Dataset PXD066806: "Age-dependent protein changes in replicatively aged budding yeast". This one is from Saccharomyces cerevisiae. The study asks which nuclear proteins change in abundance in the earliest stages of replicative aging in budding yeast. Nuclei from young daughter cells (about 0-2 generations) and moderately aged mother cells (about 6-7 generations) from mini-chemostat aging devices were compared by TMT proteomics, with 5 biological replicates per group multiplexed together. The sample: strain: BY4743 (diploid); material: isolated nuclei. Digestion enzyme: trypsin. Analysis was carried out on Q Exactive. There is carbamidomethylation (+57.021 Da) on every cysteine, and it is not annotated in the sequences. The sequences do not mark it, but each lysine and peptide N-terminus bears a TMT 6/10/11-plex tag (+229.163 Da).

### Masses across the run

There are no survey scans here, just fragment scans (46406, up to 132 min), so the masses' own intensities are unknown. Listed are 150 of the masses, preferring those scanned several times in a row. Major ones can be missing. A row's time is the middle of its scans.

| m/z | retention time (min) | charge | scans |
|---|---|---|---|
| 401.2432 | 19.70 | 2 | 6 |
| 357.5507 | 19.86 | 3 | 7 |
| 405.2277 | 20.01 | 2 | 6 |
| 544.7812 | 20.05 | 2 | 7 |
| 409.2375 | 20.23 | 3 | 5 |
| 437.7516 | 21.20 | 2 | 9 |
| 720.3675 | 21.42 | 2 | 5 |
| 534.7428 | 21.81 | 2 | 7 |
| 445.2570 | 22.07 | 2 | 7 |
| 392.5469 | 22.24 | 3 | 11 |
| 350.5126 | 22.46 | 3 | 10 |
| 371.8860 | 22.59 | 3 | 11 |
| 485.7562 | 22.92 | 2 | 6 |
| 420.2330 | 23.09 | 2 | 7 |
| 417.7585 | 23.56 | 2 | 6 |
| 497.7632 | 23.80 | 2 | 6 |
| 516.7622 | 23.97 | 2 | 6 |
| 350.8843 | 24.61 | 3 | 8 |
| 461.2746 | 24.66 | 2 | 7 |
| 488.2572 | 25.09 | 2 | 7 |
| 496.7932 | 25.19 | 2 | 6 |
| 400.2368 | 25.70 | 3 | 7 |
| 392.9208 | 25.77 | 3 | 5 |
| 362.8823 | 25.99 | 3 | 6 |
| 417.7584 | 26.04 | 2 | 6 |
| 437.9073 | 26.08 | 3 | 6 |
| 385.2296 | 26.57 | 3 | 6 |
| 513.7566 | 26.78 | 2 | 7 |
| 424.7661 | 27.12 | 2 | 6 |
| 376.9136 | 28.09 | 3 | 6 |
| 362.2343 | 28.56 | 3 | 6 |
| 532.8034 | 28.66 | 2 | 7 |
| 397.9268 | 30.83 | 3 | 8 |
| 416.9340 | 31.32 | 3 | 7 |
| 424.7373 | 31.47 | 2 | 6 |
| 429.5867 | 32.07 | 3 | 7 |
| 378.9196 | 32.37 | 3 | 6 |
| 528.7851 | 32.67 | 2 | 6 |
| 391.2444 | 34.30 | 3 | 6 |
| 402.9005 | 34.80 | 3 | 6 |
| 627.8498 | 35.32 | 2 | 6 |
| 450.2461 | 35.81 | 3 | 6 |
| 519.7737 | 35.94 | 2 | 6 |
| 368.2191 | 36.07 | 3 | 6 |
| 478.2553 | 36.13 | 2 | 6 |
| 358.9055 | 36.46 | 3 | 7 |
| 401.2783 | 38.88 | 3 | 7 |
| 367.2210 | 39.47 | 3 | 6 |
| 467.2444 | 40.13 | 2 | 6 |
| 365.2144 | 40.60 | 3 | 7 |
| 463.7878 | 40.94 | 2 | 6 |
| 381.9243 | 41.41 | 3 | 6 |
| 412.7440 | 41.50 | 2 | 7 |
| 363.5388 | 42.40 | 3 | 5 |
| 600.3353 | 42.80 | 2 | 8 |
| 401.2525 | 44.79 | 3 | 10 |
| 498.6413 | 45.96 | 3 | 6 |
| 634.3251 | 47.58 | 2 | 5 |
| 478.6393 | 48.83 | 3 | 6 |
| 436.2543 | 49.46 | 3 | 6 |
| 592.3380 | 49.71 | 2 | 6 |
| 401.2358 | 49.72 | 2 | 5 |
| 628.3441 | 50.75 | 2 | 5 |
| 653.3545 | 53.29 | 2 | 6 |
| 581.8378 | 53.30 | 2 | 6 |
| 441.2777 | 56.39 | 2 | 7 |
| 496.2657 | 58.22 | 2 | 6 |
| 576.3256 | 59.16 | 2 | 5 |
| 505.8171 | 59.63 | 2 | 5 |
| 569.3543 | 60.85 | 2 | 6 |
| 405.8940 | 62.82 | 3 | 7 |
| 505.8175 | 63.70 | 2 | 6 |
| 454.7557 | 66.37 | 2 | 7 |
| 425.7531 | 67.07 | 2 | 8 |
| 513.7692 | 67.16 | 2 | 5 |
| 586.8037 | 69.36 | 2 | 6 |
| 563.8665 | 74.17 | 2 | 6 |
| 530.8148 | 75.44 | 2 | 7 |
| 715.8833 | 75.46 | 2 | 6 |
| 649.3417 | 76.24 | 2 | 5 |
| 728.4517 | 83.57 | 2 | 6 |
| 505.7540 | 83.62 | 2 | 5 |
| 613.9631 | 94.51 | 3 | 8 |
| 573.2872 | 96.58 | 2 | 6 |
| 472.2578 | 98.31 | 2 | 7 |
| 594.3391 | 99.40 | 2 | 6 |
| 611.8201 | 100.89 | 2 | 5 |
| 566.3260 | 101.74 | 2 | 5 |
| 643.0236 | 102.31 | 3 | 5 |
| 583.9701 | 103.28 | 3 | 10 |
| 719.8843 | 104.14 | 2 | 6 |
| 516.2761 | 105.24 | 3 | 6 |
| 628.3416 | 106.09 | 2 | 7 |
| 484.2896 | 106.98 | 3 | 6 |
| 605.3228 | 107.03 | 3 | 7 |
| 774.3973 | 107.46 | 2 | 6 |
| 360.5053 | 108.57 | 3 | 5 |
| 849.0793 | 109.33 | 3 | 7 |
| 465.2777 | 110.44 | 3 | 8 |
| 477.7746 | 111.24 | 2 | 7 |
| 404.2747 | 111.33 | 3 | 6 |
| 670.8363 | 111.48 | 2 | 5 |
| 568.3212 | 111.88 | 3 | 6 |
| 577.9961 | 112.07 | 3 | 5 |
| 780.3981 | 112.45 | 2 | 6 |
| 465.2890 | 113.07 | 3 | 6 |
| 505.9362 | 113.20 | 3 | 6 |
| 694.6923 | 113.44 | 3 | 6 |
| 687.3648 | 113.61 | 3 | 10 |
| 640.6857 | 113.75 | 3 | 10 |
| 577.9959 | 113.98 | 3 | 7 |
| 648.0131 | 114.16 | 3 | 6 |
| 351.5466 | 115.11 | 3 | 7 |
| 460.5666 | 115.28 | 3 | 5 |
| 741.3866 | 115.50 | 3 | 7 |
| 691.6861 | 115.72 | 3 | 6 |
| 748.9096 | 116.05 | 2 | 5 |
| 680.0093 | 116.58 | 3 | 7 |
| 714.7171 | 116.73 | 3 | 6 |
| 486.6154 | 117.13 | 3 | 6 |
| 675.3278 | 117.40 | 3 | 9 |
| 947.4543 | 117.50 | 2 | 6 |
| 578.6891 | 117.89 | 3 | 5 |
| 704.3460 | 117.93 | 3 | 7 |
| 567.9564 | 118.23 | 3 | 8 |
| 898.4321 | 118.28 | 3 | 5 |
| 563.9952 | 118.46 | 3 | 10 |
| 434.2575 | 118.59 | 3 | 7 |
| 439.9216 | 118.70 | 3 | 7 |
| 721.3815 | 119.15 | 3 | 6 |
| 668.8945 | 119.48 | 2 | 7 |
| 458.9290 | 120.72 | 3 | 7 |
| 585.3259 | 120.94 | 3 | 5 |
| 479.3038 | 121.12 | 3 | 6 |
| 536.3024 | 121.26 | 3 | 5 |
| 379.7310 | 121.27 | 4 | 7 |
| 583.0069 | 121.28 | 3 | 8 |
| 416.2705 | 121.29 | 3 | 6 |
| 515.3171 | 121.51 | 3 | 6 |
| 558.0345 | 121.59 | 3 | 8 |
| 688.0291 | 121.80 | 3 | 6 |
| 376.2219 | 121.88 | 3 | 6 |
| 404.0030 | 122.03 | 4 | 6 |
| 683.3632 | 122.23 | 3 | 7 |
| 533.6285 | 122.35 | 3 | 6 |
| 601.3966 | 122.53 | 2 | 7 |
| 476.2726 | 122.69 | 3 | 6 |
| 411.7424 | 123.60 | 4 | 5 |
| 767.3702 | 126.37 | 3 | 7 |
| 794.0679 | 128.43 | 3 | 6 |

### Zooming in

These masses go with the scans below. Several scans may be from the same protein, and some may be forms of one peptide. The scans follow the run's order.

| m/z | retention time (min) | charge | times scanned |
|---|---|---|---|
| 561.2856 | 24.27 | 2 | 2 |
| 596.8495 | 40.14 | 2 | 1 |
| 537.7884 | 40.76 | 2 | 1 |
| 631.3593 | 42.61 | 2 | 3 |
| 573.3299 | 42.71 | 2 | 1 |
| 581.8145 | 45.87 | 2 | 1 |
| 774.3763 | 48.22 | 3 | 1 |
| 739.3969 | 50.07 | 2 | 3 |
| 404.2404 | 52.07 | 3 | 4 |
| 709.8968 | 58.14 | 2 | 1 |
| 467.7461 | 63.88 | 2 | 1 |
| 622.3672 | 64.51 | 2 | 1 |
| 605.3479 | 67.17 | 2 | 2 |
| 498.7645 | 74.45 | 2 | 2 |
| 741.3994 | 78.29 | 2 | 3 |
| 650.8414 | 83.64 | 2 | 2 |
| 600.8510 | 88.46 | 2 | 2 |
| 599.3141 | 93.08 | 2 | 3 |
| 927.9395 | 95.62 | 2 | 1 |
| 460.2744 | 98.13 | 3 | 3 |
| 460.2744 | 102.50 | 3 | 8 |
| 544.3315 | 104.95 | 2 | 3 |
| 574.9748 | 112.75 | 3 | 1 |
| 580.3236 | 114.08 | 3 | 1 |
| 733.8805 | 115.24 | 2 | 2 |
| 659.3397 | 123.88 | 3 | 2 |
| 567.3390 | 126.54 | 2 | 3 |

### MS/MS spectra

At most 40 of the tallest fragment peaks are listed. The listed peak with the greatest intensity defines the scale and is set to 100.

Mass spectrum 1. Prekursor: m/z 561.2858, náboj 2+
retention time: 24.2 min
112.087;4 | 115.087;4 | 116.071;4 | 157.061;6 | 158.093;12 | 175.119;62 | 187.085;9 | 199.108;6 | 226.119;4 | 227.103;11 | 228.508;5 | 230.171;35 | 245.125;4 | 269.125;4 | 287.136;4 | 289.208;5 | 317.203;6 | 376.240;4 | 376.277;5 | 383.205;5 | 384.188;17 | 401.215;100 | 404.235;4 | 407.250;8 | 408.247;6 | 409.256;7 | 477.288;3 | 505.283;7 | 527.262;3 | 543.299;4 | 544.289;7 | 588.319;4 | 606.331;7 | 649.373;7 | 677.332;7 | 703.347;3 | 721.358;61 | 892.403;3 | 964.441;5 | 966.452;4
Peak annotations: y1 +R 175.119; y3 +PE 401.215; b1 +S 317.203; b2 +S 404.235; b3 +T 505.283; b4 +T 606.331; b5 +D 721.358; y1-NH3 158.093; y2-NH3 287.136; y3-H2O 383.205; y3-NH3 384.188; b4-H2O 588.319; b5-H2O 703.347; a1 289.208; a2 376.240; a3 477.288; int PE-CO 199.108; int PE 227.103; R-NH3 immonium 112.087; whole tag 230.171
Hits:
- SSTTDPER (0.99)
From: Co-chaperone protein SBA1 (SBA1, P28707)

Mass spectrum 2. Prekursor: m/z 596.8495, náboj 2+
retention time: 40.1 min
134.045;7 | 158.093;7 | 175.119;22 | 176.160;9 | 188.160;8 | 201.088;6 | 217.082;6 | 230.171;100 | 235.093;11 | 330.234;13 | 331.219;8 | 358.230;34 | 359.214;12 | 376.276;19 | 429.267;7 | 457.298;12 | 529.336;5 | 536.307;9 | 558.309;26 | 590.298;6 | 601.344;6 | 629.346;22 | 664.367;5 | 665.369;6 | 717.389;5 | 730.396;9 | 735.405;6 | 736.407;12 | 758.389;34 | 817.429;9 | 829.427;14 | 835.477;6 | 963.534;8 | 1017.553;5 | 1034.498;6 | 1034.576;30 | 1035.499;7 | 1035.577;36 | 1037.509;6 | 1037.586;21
Peak annotations: no assignments
Hits: unidentified

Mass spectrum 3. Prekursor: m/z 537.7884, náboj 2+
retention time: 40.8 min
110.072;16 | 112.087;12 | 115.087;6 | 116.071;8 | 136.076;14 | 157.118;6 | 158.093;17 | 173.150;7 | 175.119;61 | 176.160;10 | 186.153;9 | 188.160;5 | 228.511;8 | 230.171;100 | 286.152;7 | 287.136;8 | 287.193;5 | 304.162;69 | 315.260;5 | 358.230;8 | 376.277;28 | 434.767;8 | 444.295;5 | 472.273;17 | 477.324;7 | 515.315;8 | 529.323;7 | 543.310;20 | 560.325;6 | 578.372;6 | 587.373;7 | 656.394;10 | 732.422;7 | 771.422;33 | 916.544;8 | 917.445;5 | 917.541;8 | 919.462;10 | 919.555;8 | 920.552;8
Peak annotations: y1 +R 175.119; y2 +E 304.162; b1 +G 287.193; b2 +A 358.230; b3 +N 472.273; b4 +A 543.310; b5 +L 656.394; b6 +D 771.422; y1-NH3 158.093; y2-H2O 286.152; y2-NH3 287.136; a4 515.315; R-NH3 immonium 112.087; whole tag 230.171
Hits:
- GANALDER (0.99)
From: General transcription and DNA repair factor IIH helicase subunit XPD/RAD3 (RAD3, P06839)

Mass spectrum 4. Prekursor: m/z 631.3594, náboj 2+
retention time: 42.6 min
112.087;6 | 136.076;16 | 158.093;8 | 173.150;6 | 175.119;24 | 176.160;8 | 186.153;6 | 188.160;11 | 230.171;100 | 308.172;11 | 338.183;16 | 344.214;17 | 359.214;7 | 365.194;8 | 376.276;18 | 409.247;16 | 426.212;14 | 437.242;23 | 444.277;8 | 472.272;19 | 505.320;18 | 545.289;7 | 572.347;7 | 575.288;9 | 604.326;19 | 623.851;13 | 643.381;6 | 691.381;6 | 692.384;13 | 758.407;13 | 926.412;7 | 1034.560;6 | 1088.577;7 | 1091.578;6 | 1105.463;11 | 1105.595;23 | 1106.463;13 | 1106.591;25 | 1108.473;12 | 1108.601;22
Peak annotations: y1 +K 376.276; y2 +E 505.320; y4 +AD 691.381; b1 +N 344.214; b2 +Q 472.272; a2 444.277; whole tag 230.171
Hits:
- NQVADEK (0.80)
From: Elongation factor 1-gamma 2 (TEF4, P36008), if the peptide is right

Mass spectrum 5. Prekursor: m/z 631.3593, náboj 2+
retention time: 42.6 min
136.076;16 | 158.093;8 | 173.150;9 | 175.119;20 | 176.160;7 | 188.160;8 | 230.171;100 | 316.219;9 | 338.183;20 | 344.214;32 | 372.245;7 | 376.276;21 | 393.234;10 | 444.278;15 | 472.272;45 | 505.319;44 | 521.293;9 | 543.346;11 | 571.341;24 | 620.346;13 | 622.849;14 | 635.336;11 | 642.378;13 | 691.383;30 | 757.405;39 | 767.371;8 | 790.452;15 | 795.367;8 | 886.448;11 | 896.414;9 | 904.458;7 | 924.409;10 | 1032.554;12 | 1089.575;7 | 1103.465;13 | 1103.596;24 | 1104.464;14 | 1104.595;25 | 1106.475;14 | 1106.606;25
Peak annotations: y1 +K 376.276; y2 +E 505.319; y3 +D 620.346; y4 +A 691.383; y5 +V 790.452; b1 +N 344.214; b2 +Q 472.272; b3 +V 571.341; b4 +A 642.378; b5 +D 757.405; b6 +E 886.448; a1 316.219; a2 444.278; a3 543.346; precursor-NH3^2 622.849; whole tag 230.171
Hits:
- NQVADEK (0.99)
From: Elongation factor 1-gamma 2 (TEF4, P36008)

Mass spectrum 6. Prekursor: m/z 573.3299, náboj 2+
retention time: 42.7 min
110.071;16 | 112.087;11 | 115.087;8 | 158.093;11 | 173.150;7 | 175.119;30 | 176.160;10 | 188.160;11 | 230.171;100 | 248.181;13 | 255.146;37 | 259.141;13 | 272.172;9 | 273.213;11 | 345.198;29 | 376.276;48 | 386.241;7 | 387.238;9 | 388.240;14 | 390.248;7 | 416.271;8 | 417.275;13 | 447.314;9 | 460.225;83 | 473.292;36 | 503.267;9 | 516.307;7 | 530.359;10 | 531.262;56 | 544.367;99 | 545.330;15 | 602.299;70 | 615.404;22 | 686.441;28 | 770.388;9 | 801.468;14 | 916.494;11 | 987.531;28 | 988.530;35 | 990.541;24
Peak annotations: y1 +K 376.276; y2 +A 447.314; y3 +P 544.367; y4 +A 615.404; y5 +A 686.441; y6 +D 801.468; b1 +D 345.198; b2 +D 460.225; b3 +A 531.262; b4 +A 602.299; b6 +PA 770.388; a3 503.267; whole tag 230.171
Hits:
- DDAAPAK (0.99)
From: Elongation factor 1-gamma 2 (TEF4, P36008)

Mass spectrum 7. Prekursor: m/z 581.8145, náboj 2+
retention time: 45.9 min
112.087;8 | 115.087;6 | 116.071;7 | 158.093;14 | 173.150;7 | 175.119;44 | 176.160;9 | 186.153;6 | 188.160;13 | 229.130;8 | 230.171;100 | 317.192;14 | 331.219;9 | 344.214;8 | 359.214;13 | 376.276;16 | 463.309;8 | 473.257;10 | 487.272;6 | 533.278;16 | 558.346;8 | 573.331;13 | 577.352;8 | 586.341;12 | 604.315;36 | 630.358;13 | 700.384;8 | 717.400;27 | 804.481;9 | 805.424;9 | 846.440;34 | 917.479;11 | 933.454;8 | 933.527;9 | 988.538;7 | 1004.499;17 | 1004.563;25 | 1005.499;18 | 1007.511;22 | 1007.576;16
Peak annotations: y1 +R 175.119; y3 +AA 317.192; y6 +ALE 630.358; b3 +SSE 533.278; b4 +A 604.315; b5 +L 717.400; b6 +E 846.440; b7 +A 917.479; y1-NH3 158.093; y2-NH3 229.130; R-NH3 immonium 112.087; whole tag 230.171
Hits:
- SSEALEAAR (0.99)
From: Large ribosomal subunit protein uL16 (RPL10, P41805)

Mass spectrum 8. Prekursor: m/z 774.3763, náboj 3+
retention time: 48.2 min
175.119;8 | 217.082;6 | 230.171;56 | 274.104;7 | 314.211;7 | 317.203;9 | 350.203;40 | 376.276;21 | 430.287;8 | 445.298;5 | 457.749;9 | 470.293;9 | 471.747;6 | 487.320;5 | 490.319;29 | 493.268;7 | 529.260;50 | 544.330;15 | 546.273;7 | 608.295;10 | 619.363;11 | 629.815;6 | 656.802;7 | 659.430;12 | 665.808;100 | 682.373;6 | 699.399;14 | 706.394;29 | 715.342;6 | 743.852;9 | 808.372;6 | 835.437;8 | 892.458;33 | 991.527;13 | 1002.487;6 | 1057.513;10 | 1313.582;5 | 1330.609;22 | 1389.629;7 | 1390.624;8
Peak annotations: y1 +K 376.276; y2 +N 490.319; y3 +E 619.363; y4 +S 706.394; y5 +E 835.437; y6 +G 892.458; y7 +V 991.527; b2 +TR 487.320; b4 +PD 699.399; b4^2 350.203; b6^2 +NE 471.747; b7 +D 1057.513; b7^2 529.260; b9^2 +TG 608.295; b10 +D 1330.609; b10^2 665.808; b11^2 +V 715.342; b12^2 +G 743.852; b13^2 +E 808.372; b2-NH3 470.293; b4-NH3 682.373; b10-NH3 1313.582; b10-H2O^2 656.802; int DT 217.082; int DTG 274.104; whole tag 230.171
Hits:
- TRPDNEDTGDVGESENK (0.99)
From: Nucleolar protein 4 (NOP4, P37838)

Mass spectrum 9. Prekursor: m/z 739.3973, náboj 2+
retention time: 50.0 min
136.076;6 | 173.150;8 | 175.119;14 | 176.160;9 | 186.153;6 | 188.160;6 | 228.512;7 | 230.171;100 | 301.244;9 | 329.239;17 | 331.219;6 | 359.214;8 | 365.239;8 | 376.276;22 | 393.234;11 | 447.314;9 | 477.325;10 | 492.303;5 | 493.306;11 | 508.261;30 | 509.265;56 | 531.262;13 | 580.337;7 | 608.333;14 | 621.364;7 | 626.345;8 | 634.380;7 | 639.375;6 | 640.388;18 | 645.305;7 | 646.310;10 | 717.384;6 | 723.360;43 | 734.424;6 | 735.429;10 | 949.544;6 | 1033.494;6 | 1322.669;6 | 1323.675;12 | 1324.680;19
Peak annotations: y1 +K 376.276; y2 +A 447.314; y5 +TGE 734.424; b1 +E 359.214; b3 +GD 531.262; b4 +N 645.305; a1 331.219; whole tag 230.171
Hits:
- EGDNVTGEAK (0.90)
From: RNA-binding protein SRO9 (SRO9, P25567)

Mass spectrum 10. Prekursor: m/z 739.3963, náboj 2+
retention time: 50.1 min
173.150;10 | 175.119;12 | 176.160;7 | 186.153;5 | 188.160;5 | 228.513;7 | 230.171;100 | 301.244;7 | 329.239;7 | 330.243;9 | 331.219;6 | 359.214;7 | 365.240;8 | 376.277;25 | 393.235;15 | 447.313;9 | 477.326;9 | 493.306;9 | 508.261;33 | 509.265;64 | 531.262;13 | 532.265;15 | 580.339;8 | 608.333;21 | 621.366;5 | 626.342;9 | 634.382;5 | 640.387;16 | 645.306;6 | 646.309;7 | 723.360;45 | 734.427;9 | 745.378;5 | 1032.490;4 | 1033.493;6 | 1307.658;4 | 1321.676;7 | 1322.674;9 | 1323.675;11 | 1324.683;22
The same precursor as scan 9 and at about the same time. Shared peaks include scan 9's b1, b3, b4, y1, y2 and y5.
Peak annotations: y1 +K 376.277; y2 +A 447.313; y5 +TGE 734.427; b1 +E 359.214; b3 +GD 531.262; b4 +N 645.306; a1 331.219; whole tag 230.171
Hits:
- EGDNVTGEAK (0.90)
From: RNA-binding protein SRO9 (SRO9, P25567)

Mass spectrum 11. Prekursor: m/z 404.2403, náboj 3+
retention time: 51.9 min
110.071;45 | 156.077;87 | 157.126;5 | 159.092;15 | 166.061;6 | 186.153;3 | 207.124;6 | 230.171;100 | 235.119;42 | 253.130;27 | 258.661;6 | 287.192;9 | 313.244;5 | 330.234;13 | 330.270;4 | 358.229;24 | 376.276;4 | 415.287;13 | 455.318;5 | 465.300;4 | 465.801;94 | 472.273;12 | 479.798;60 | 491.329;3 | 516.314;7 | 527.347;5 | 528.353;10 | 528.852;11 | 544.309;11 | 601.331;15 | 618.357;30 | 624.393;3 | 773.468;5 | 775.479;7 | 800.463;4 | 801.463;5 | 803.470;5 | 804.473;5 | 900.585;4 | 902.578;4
Peak annotations: y1 +H 156.077; y2 +P 253.130; b1 +G 287.192; b2 +A 358.229; b3 +W 544.309; b4 +G 601.331; b5^2 +K 479.798; y2-H2O 235.119; a2 330.234; a3 516.314; int GK 415.287; int KP 455.318; H immonium 110.071; W immonium 159.092; whole tag 230.171
Hits:
- GAWGKPH (0.99)
From: Large ribosomal subunit protein uL16 (RPL10, P41805)

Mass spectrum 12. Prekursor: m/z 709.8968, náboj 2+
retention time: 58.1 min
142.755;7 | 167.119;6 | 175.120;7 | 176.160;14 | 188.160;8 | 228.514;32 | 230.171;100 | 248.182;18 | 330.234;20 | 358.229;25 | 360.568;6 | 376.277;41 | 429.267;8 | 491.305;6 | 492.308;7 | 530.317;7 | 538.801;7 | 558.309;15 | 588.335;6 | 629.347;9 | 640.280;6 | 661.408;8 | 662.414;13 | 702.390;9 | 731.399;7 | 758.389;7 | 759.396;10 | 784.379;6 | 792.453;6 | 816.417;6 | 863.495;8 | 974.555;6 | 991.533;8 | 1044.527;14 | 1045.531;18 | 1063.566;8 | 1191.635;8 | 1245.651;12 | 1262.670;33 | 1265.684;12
Peak annotations: y1 +K 376.277; y2 +D 491.305; y4 +GL 661.408; b1 +Q 358.229; b2 +A 429.267; b3 +E 558.309; b4 +A 629.347; b5 +E 758.389; a1 330.234; a3 530.317; whole tag 230.171
Hits:
- QAEAEGLDK (0.99)
From: 3-isopropylmalate dehydratase (LEU1, P07264)

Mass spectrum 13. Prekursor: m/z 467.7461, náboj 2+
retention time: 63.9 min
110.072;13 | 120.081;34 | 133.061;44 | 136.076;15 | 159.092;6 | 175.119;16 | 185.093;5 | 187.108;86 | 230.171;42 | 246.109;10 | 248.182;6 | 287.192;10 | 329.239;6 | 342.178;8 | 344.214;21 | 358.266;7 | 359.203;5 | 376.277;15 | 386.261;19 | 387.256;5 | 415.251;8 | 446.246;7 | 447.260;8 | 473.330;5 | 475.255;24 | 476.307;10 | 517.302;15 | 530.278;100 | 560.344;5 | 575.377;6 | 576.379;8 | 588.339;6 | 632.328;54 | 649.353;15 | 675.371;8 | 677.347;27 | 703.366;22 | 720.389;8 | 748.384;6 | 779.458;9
Peak annotations: y2 +PA 187.108; b1 +G 287.192; b2 +Q 415.251; b3 +D 530.278; b4 +F 677.347; b5 +A 748.384; a2 387.256; a4 649.353; a5 720.389; F immonium 120.081; whole tag 230.171
Hits:
- GQDFAPA (0.95)
From: Elongation factor 1-gamma 2 (TEF4, P36008)

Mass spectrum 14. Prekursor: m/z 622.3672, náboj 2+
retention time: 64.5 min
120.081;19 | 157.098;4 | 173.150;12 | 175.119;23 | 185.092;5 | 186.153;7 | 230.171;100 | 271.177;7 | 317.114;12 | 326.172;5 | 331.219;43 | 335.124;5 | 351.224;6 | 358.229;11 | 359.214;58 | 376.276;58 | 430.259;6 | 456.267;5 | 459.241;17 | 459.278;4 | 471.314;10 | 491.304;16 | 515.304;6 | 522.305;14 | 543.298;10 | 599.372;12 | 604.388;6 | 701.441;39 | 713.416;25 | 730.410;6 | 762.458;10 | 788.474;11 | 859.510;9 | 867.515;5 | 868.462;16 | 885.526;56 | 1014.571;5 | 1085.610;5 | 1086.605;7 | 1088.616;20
Peak annotations: y1 +K 376.276; y2 +D 491.304; y3 +L 604.388; y4 +P 701.441; y4^2 351.224; y5 +S 788.474; y6 +P 885.526; b1 +E 359.214; b2 +P 456.267; b3 +S 543.298; b6 +PLD 868.462; y6-H2O 867.515; a1 331.219; a3 515.304; int PS-CO 157.098; int PS 185.092; int PLD 326.172; whole tag 230.171
Hits:
- EPSPLDK (0.99)
From: RNA-binding protein SRO9 (SRO9, P25567)

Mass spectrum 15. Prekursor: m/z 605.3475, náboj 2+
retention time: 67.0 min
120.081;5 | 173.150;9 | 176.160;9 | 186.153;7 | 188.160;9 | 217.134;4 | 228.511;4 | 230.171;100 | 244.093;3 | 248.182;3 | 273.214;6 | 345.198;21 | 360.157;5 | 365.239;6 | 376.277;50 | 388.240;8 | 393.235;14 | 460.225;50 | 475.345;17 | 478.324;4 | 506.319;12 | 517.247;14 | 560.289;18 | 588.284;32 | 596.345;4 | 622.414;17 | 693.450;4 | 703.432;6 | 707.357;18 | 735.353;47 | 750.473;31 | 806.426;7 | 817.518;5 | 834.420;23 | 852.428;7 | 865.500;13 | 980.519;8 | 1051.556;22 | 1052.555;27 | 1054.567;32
Peak annotations: y1 +K 376.277; y2 +V 475.345; y3 +F 622.414; y4 +A 693.450; y5 +G 750.473; y6 +D 865.500; b1 +D 345.198; b2 +D 460.225; b3 +G 517.247; b4 +A 588.284; b5 +F 735.353; b6 +V 834.420; a4 560.289; a5 707.357; a6 806.426; precursor-H2O^2 596.345; int DGA 244.093; F immonium 120.081; whole tag 230.171
Hits:
- DDGAFVK (0.99)
From: Large ribosomal subunit protein uL16 (RPL10, P41805)

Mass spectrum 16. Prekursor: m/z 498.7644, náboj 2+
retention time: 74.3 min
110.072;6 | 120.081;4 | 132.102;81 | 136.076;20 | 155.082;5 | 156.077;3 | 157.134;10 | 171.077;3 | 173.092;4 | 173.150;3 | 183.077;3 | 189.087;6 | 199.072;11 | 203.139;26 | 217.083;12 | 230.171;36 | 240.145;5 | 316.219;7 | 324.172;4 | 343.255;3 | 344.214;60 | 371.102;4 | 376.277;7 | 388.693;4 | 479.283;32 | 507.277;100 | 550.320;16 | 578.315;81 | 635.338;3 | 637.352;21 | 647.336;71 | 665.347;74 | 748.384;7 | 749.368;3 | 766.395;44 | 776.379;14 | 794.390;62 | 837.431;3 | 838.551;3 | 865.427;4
Peak annotations: y1 +L 132.102; y2 +A 203.139; b1 +N 344.214; b2 +Y 507.277; b3 +A 578.315; b4 +S 665.347; b5 +E 794.390; b6 +A 865.427; b4-H2O 647.336; b5-H2O 776.379; a1 316.219; a2 479.283; a3 550.320; a4 637.352; a5 766.395; a6 837.431; int SE-CO 189.087; int SE-H2O 199.072; int SE 217.083; Y immonium 136.076; whole tag 230.171
Hits:
- NYASEAL (0.99)
From: Elongation factor 1-gamma 2 (TEF4, P36008)

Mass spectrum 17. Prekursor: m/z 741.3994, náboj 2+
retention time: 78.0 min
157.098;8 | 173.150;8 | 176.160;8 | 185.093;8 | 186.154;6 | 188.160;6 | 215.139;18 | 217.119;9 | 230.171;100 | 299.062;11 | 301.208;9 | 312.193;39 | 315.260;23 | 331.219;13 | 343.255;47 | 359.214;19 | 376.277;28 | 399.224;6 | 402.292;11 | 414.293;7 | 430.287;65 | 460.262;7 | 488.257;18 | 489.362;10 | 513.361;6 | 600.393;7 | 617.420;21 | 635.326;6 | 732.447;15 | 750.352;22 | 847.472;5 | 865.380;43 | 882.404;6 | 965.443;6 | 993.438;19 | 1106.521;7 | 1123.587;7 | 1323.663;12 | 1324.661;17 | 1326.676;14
Peak annotations: y1 +K 376.277; y2 +L 489.362; y3 +Q 617.420; y4 +D 732.447; y5 +D 847.472; y7 +EF 1123.587; b1 +E 359.214; b2 +E 488.257; b3 +F 635.326; b4 +D 750.352; b5 +D 865.380; b6 +Q 993.438; b7 +L 1106.521; y3-NH3 600.393; a1 331.219; a2 460.262; a6 965.443; whole tag 230.171
Hits:
- EEFDDQLK (0.99)
From: Heat shock protein SSA2 (SSA2, P10592)

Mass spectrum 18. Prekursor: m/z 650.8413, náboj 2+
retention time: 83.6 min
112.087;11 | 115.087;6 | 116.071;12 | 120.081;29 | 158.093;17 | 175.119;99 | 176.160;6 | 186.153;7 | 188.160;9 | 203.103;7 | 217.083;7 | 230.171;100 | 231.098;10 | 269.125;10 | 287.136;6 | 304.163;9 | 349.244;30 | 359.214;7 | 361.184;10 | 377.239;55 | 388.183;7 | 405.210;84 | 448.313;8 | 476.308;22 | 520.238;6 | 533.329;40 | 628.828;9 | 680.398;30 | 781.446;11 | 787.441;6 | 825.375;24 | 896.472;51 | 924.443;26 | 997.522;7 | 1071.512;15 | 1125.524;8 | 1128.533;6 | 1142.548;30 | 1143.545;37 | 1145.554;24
Peak annotations: y1 +R 175.119; y2 +E 304.163; y3 +T 405.210; y4 +D 520.238; y7 +GFT 825.375; y8 +V 924.443; b1 +F 377.239; b2 +V 476.308; b3 +G 533.329; b4 +F 680.398; b5 +T 781.446; b6 +D 896.472; b7 +T 997.522; y1-NH3 158.093; y2-NH3 287.136; y3-NH3 388.183; a1 349.244; a2 448.313; int TE-CO 203.103; int TD 217.083; int TE 231.098; R-NH3 immonium 112.087; F immonium 120.081; whole tag 230.171
Hits:
- FVGFTDTER (0.99)
From: Heat shock protein SSA2 (SSA2, P10592)

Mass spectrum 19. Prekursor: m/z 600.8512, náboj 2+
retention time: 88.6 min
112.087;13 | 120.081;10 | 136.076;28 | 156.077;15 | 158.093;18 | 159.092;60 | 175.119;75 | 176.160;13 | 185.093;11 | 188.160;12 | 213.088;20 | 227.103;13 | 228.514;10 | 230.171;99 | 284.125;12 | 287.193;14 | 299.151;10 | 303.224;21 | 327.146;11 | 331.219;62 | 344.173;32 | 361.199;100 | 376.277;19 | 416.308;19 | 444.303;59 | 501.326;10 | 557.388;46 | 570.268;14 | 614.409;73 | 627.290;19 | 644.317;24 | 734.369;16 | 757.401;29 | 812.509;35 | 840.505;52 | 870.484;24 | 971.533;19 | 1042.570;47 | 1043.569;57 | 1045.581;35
Peak annotations: y1 +R 175.119; y2 +W 361.199; y5 +GPE 644.317; y6 +L 757.401; y7 +I 870.484; b1 +T 331.219; b2 +I 444.303; b3 +L 557.388; b4 +G 614.409; b6 +PE 840.505; y1-NH3 158.093; y2-NH3 344.173; y4-NH3 570.268; y5-NH3 627.290; a1 303.224; a2 416.308; a6 812.509; int PE 227.103; int GPE 284.125; R-NH3 immonium 112.087; W immonium 159.092; whole tag 230.171
Hits:
- TILGPEWR (0.99)
From: Elongation factor 1-gamma 2 (TEF4, P36008)

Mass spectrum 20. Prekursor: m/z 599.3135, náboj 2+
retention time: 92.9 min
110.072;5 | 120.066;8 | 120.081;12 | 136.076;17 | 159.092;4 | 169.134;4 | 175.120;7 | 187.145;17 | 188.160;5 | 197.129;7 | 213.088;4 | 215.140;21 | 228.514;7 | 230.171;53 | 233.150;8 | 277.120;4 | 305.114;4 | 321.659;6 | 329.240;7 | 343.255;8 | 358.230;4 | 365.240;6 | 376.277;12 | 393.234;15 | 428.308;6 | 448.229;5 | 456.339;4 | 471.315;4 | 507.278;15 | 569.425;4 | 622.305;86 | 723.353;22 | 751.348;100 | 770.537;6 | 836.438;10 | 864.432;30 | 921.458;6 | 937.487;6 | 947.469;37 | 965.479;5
Peak annotations: y1 +T 120.066; y2 +L 233.150; b1 +Y 393.234; b2 +N 507.278; b3 +D 622.305; b4 +E 751.348; b5 +L 864.432; b6 +T 965.479; y2-H2O 215.140; b6-H2O 947.469; a1 365.240; a4 723.353; a5 836.438; a6 937.487; Y immonium 136.076; whole tag 230.171
Hits:
- YNDELTLT (0.99)
From: Elongation factor 1-gamma 2 (TEF4, P36008) (or a close relative)

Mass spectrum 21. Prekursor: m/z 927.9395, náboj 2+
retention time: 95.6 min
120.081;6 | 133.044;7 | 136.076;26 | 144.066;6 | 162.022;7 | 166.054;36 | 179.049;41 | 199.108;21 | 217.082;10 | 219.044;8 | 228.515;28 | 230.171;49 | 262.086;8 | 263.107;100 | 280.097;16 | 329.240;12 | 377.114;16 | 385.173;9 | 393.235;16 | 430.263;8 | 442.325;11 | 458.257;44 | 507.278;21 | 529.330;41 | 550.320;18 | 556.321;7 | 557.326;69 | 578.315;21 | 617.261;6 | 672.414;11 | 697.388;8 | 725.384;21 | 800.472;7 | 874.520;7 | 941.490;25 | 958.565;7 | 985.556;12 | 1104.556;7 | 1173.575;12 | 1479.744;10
Peak annotations: no assignments
Hits: no confident match

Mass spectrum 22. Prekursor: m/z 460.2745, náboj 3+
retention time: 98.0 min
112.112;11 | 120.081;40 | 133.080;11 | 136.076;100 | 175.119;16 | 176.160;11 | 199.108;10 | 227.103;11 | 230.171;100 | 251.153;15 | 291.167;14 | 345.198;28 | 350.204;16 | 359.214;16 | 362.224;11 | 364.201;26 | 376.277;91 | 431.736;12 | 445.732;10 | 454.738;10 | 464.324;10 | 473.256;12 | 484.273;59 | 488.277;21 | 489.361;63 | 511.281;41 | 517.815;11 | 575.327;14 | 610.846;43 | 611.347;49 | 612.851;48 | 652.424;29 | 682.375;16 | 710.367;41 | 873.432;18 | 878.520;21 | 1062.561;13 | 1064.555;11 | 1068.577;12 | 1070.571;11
Peak annotations: y1 +K 376.277; y2 +L 489.361; y3 +Y 652.424; y5 +PE 878.520; y6^2 +R 517.815; b1 +D 345.198; b2^2 +R 251.153; b4^2 +PE 364.201; b5^2 +Y 445.732; b2-NH3 484.273; b3-NH3^2 291.167; b4-NH3 710.367; b5-NH3 873.432; int PE-CO 199.108; int PE 227.103; Y immonium 136.076; whole tag 230.171
Hits:
- DRPEYLK (0.98)
From: Large ribosomal subunit protein uL16 (RPL10, P41805)

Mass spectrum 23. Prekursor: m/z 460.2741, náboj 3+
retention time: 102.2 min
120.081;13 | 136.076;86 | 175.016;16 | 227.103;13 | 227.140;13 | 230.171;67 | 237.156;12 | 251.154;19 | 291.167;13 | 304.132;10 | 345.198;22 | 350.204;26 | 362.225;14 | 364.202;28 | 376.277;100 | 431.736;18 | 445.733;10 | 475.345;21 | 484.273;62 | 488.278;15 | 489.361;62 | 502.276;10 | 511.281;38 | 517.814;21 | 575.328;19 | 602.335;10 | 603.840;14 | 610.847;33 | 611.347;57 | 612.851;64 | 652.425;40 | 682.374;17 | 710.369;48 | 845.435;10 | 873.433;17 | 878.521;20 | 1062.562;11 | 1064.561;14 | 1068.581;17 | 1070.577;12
The same precursor as scan 22, but 4 min later. The peaks in common include that scan's b2^2, b4^2, b5^2, y1, y2, y3, y5 and y6^2.
Peak annotations: y1 +K 376.277; y2 +L 489.361; y3 +Y 652.425; y5 +PE 878.521; y6^2 +R 517.814; b1 +D 345.198; b2^2 +R 251.154; b4^2 +PE 364.202; b5^2 +Y 445.733; b6^2 +L 502.276; b2-NH3 484.273; b3-NH3^2 291.167; b4-NH3 710.369; b5-NH3 873.433; int PE 227.103; Y immonium 136.076; whole tag 230.171
Hits:
- DRPEYLK (0.98)
From: Large ribosomal subunit protein uL16 (RPL10, P41805)

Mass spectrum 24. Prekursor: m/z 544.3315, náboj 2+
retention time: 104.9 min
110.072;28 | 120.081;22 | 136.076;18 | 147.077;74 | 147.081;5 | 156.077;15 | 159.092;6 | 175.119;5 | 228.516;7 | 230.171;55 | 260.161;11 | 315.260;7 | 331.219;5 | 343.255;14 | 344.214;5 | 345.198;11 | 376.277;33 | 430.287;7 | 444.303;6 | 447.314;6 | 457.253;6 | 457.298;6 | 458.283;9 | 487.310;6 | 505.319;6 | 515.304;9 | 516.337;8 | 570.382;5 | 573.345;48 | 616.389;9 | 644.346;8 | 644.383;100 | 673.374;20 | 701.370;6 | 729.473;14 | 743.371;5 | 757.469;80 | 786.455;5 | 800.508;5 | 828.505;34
Peak annotations: y1 +Q 147.077; y2 +I 260.161; b1 +L 343.255; b2 +T 444.303; b3 +E 573.345; b4 +A 644.383; b5 +L 757.469; b6 +A 828.505; a1 315.260; a4 616.389; a5 729.473; a6 800.508; whole tag 230.171
Hits:
- LTEALAIQ (0.99)
From: Elongation factor 1-gamma 2 (TEF4, P36008)

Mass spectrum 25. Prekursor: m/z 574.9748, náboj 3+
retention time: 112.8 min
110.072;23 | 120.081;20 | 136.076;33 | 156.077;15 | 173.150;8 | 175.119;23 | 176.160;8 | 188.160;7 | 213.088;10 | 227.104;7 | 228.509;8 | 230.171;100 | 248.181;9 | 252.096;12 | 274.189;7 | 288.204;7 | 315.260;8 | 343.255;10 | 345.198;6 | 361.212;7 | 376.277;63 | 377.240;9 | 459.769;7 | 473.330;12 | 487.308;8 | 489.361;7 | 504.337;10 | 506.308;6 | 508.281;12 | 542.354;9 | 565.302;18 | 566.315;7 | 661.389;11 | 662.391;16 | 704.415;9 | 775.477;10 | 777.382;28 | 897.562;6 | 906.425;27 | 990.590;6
Peak annotations: y1 +K 376.277; y2 +Q 504.337; y4 +EA 704.415; b1 +F 377.240; b2 +M 508.281; b3 +G 565.302; b5 +PD 777.382; b6 +E 906.425; y2-NH3 487.308; F immonium 120.081; whole tag 230.171
Hits:
- FMGPDEIEAQK (0.99)
From: Nucleolar protein 4 (NOP4, P37838)

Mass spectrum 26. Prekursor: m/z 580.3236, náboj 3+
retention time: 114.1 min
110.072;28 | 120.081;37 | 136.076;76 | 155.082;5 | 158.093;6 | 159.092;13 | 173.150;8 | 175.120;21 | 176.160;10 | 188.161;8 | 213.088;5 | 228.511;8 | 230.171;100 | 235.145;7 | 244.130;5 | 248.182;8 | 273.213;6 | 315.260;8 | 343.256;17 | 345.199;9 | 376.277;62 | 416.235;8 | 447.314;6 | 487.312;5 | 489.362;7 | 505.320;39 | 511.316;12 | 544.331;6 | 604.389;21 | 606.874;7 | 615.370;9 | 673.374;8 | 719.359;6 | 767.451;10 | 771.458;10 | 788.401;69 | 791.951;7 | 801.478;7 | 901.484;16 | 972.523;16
Peak annotations: y1 +K 376.277; y2 +E 505.320; y3 +V 604.389; y4 +Y 767.451; b1 +L 343.256; b3 +SN 544.331; b4 +E 673.374; b5 +D 788.401; b6 +L 901.484; b7 +A 972.523; y2-H2O 487.312; a1 315.260; Y immonium 136.076; whole tag 230.171
Hits:
- LSNEDLAYVEK (0.99)
From: Actin cytoskeleton-regulatory complex protein SLA1 (SLA1, P32790)

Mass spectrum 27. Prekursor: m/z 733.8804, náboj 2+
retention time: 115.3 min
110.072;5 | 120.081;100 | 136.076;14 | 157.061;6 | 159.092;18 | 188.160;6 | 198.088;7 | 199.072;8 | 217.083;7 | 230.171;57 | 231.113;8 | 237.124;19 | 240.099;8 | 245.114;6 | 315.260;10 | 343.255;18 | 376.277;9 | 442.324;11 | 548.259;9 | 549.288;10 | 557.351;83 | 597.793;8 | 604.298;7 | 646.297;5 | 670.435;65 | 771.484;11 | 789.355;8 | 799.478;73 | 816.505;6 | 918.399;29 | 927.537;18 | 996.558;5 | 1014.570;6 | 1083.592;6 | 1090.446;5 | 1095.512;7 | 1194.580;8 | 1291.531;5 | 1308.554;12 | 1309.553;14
Peak annotations: y2 +FA 237.124; b1 +I 343.255; b2 +V 442.324; b3 +D 557.351; b4 +L 670.435; b5 +E 799.478; b6 +Q 927.537; b7 +S 1014.570; b7-H2O 996.558; b8-H2O 1083.592; a1 315.260; a5 771.484; int SE-H2O 199.072; int SE 217.083; F immonium 120.081; whole tag 230.171
Hits:
- IVDLEQSSEFA (0.99)
From: Elongation factor 1-gamma 2 (TEF4, P36008)

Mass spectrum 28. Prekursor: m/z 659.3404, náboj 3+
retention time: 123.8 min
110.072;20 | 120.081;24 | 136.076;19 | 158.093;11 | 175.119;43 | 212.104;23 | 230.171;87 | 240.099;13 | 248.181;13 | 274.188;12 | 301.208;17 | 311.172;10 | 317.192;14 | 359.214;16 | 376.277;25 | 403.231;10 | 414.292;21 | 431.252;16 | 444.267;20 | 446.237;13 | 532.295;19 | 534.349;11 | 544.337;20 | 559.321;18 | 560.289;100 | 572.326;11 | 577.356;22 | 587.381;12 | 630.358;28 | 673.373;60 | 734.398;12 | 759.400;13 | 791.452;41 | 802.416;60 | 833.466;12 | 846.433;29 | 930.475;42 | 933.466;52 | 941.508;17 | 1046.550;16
Against scan 7, this peptide measures about 813.38 Da heavier. The peaks in common include scan 7's y1, y3 and y6.
Peak annotations: y1 +R 175.119; y3 +AA 317.192; y4 +E 446.237; y5 +L 559.321; y6 +A 630.358; y7 +E 759.400; y8 +S 846.433; y9 +S 933.466; y10 +L 1046.550; b3 +SNE 560.289; b4 +L 673.373; b5 +E 802.416; b6 +Q 930.475; y1-NH3 158.093; a3 532.295; whole tag 230.171
Hits:
- SNELEQLSSEALEAAR (0.99)
From: Large ribosomal subunit protein uL16 (RPL10, P41805)

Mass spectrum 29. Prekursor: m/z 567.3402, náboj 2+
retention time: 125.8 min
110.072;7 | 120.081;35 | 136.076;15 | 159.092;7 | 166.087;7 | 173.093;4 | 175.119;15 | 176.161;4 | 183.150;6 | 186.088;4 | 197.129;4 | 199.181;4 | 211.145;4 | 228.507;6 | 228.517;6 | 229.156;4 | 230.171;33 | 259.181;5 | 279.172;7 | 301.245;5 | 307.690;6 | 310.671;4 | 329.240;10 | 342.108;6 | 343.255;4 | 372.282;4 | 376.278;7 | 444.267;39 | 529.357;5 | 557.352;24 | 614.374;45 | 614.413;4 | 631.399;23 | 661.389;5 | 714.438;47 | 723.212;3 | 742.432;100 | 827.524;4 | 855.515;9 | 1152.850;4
Peak annotations: y1 +F 166.087; y2 +I 279.172; b1 +V 329.240; b2 +D 444.267; b3 +I 557.352; b4 +G 614.374; b5 +Q 742.432; b6 +I 855.515; a1 301.245; a3 529.357; a5 714.438; a6 827.524; int GQ 186.088; F immonium 120.081; whole tag 230.171
Hits:
- VDIGQIIF (0.99)
From: Large ribosomal subunit protein uL16 (RPL10, P41805)

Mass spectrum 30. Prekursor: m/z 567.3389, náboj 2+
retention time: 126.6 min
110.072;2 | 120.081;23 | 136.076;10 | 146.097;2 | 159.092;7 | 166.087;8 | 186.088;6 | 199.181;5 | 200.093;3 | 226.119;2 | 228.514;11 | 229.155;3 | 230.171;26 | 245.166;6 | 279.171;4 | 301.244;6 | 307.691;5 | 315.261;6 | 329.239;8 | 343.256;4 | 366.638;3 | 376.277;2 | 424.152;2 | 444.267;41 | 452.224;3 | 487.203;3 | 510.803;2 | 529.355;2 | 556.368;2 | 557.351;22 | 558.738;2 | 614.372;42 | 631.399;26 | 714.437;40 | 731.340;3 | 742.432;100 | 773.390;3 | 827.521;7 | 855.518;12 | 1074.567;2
Same precursor as scan 29. Shared peaks include that scan's b1, b2, b3, b4, b5, b6, y1 and y2.
Peak annotations: y1 +F 166.087; y2 +I 279.171; b1 +V 329.239; b2 +D 444.267; b3 +I 557.351; b4 +G 614.372; b5 +Q 742.432; b6 +I 855.518; a1 301.244; a3 529.355; a5 714.437; a6 827.521; int GQ 186.088; F immonium 120.081; whole tag 230.171
Hits:
- VDIGQIIF (0.99)
From: Large ribosomal subunit protein uL16 (RPL10, P41805)

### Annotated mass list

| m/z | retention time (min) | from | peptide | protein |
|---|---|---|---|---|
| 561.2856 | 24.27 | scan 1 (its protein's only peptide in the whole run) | SSTTDPER | SBA1 (rests on one peptide) |
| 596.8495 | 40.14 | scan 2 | unassigned | - |
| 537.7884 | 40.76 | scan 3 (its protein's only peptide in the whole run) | GANALDER | RAD3 (rests on one peptide) |
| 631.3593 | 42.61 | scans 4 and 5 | NQVADEK | TEF4 |
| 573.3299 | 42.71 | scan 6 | DDAAPAK | TEF4 |
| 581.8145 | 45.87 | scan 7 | SSEALEAAR | RPL10 |
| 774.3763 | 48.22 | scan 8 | TRPDNEDTGDVGESENK | NOP4 |
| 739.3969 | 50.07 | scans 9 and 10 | EGDNVTGEAK | SRO9 |
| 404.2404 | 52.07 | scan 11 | GAWGKPH | RPL10 |
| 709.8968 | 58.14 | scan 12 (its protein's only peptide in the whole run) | QAEAEGLDK | LEU1 (rests on one peptide) |
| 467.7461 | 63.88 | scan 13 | GQDFAPA | TEF4 |
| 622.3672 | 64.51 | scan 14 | EPSPLDK | SRO9 |
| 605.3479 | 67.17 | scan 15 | DDGAFVK | RPL10 |
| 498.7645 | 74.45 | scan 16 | NYASEAL | TEF4 |
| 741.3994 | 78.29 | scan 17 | EEFDDQLK | SSA2 |
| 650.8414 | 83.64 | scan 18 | FVGFTDTER | SSA2 |
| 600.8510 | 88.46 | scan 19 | TILGPEWR | TEF4 |
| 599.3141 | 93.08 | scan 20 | YNDELTLT | TEF4 (or a close relative) |
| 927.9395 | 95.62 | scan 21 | unassigned | - |
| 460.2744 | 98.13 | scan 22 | DRPEYLK | RPL10 |
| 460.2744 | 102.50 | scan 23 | DRPEYLK | RPL10 |
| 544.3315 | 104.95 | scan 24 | LTEALAIQ | TEF4 |
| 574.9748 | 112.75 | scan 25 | FMGPDEIEAQK | NOP4 |
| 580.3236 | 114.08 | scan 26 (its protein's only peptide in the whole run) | LSNEDLAYVEK | SLA1 (rests on one peptide) |
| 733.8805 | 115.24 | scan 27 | IVDLEQSSEFA | TEF4 |
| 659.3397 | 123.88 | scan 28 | SNELEQLSSEALEAAR | RPL10 |
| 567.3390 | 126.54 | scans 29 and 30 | VDIGQIIF | RPL10 |

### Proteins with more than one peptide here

- Scans 5, 6, 13, 16, 19, 20, 24 and 27: 8 peptides of Elongation factor 1-gamma 2 (TEF4, P36008). These scans cover residues 14-20, 30-40, 59-66, 71-77, 172-179, 243-249, 303-310 and 354-360 of its 412 residues. 1 of the peptides could also come from a close relative. Scan 4 may belong here too.
- Scans 7, 11, 15, 22, 23, 28, 29 and 30: 6 peptides of Large ribosomal subunit protein uL16 (RPL10, P41805). These scans cover residues 54-69, 117-123, 129-136, 177-183 and 192-198 of its 221 residues.
- Scans 8 and 25: 2 peptides of Nucleolar protein 4 (NOP4, P37838). These scans cover residues 516-526 and 632-648 of its 685 residues.
- Scans 9, 10 and 14: 2 peptides of RNA-binding protein SRO9 (SRO9, P25567). These scans cover residues 343-359 of its 434 residues.
- Scans 17 and 18: 2 peptides of Heat shock protein SSA2 (SSA2, P10592). These scans cover residues 39-47 and 585-592 of its 639 residues.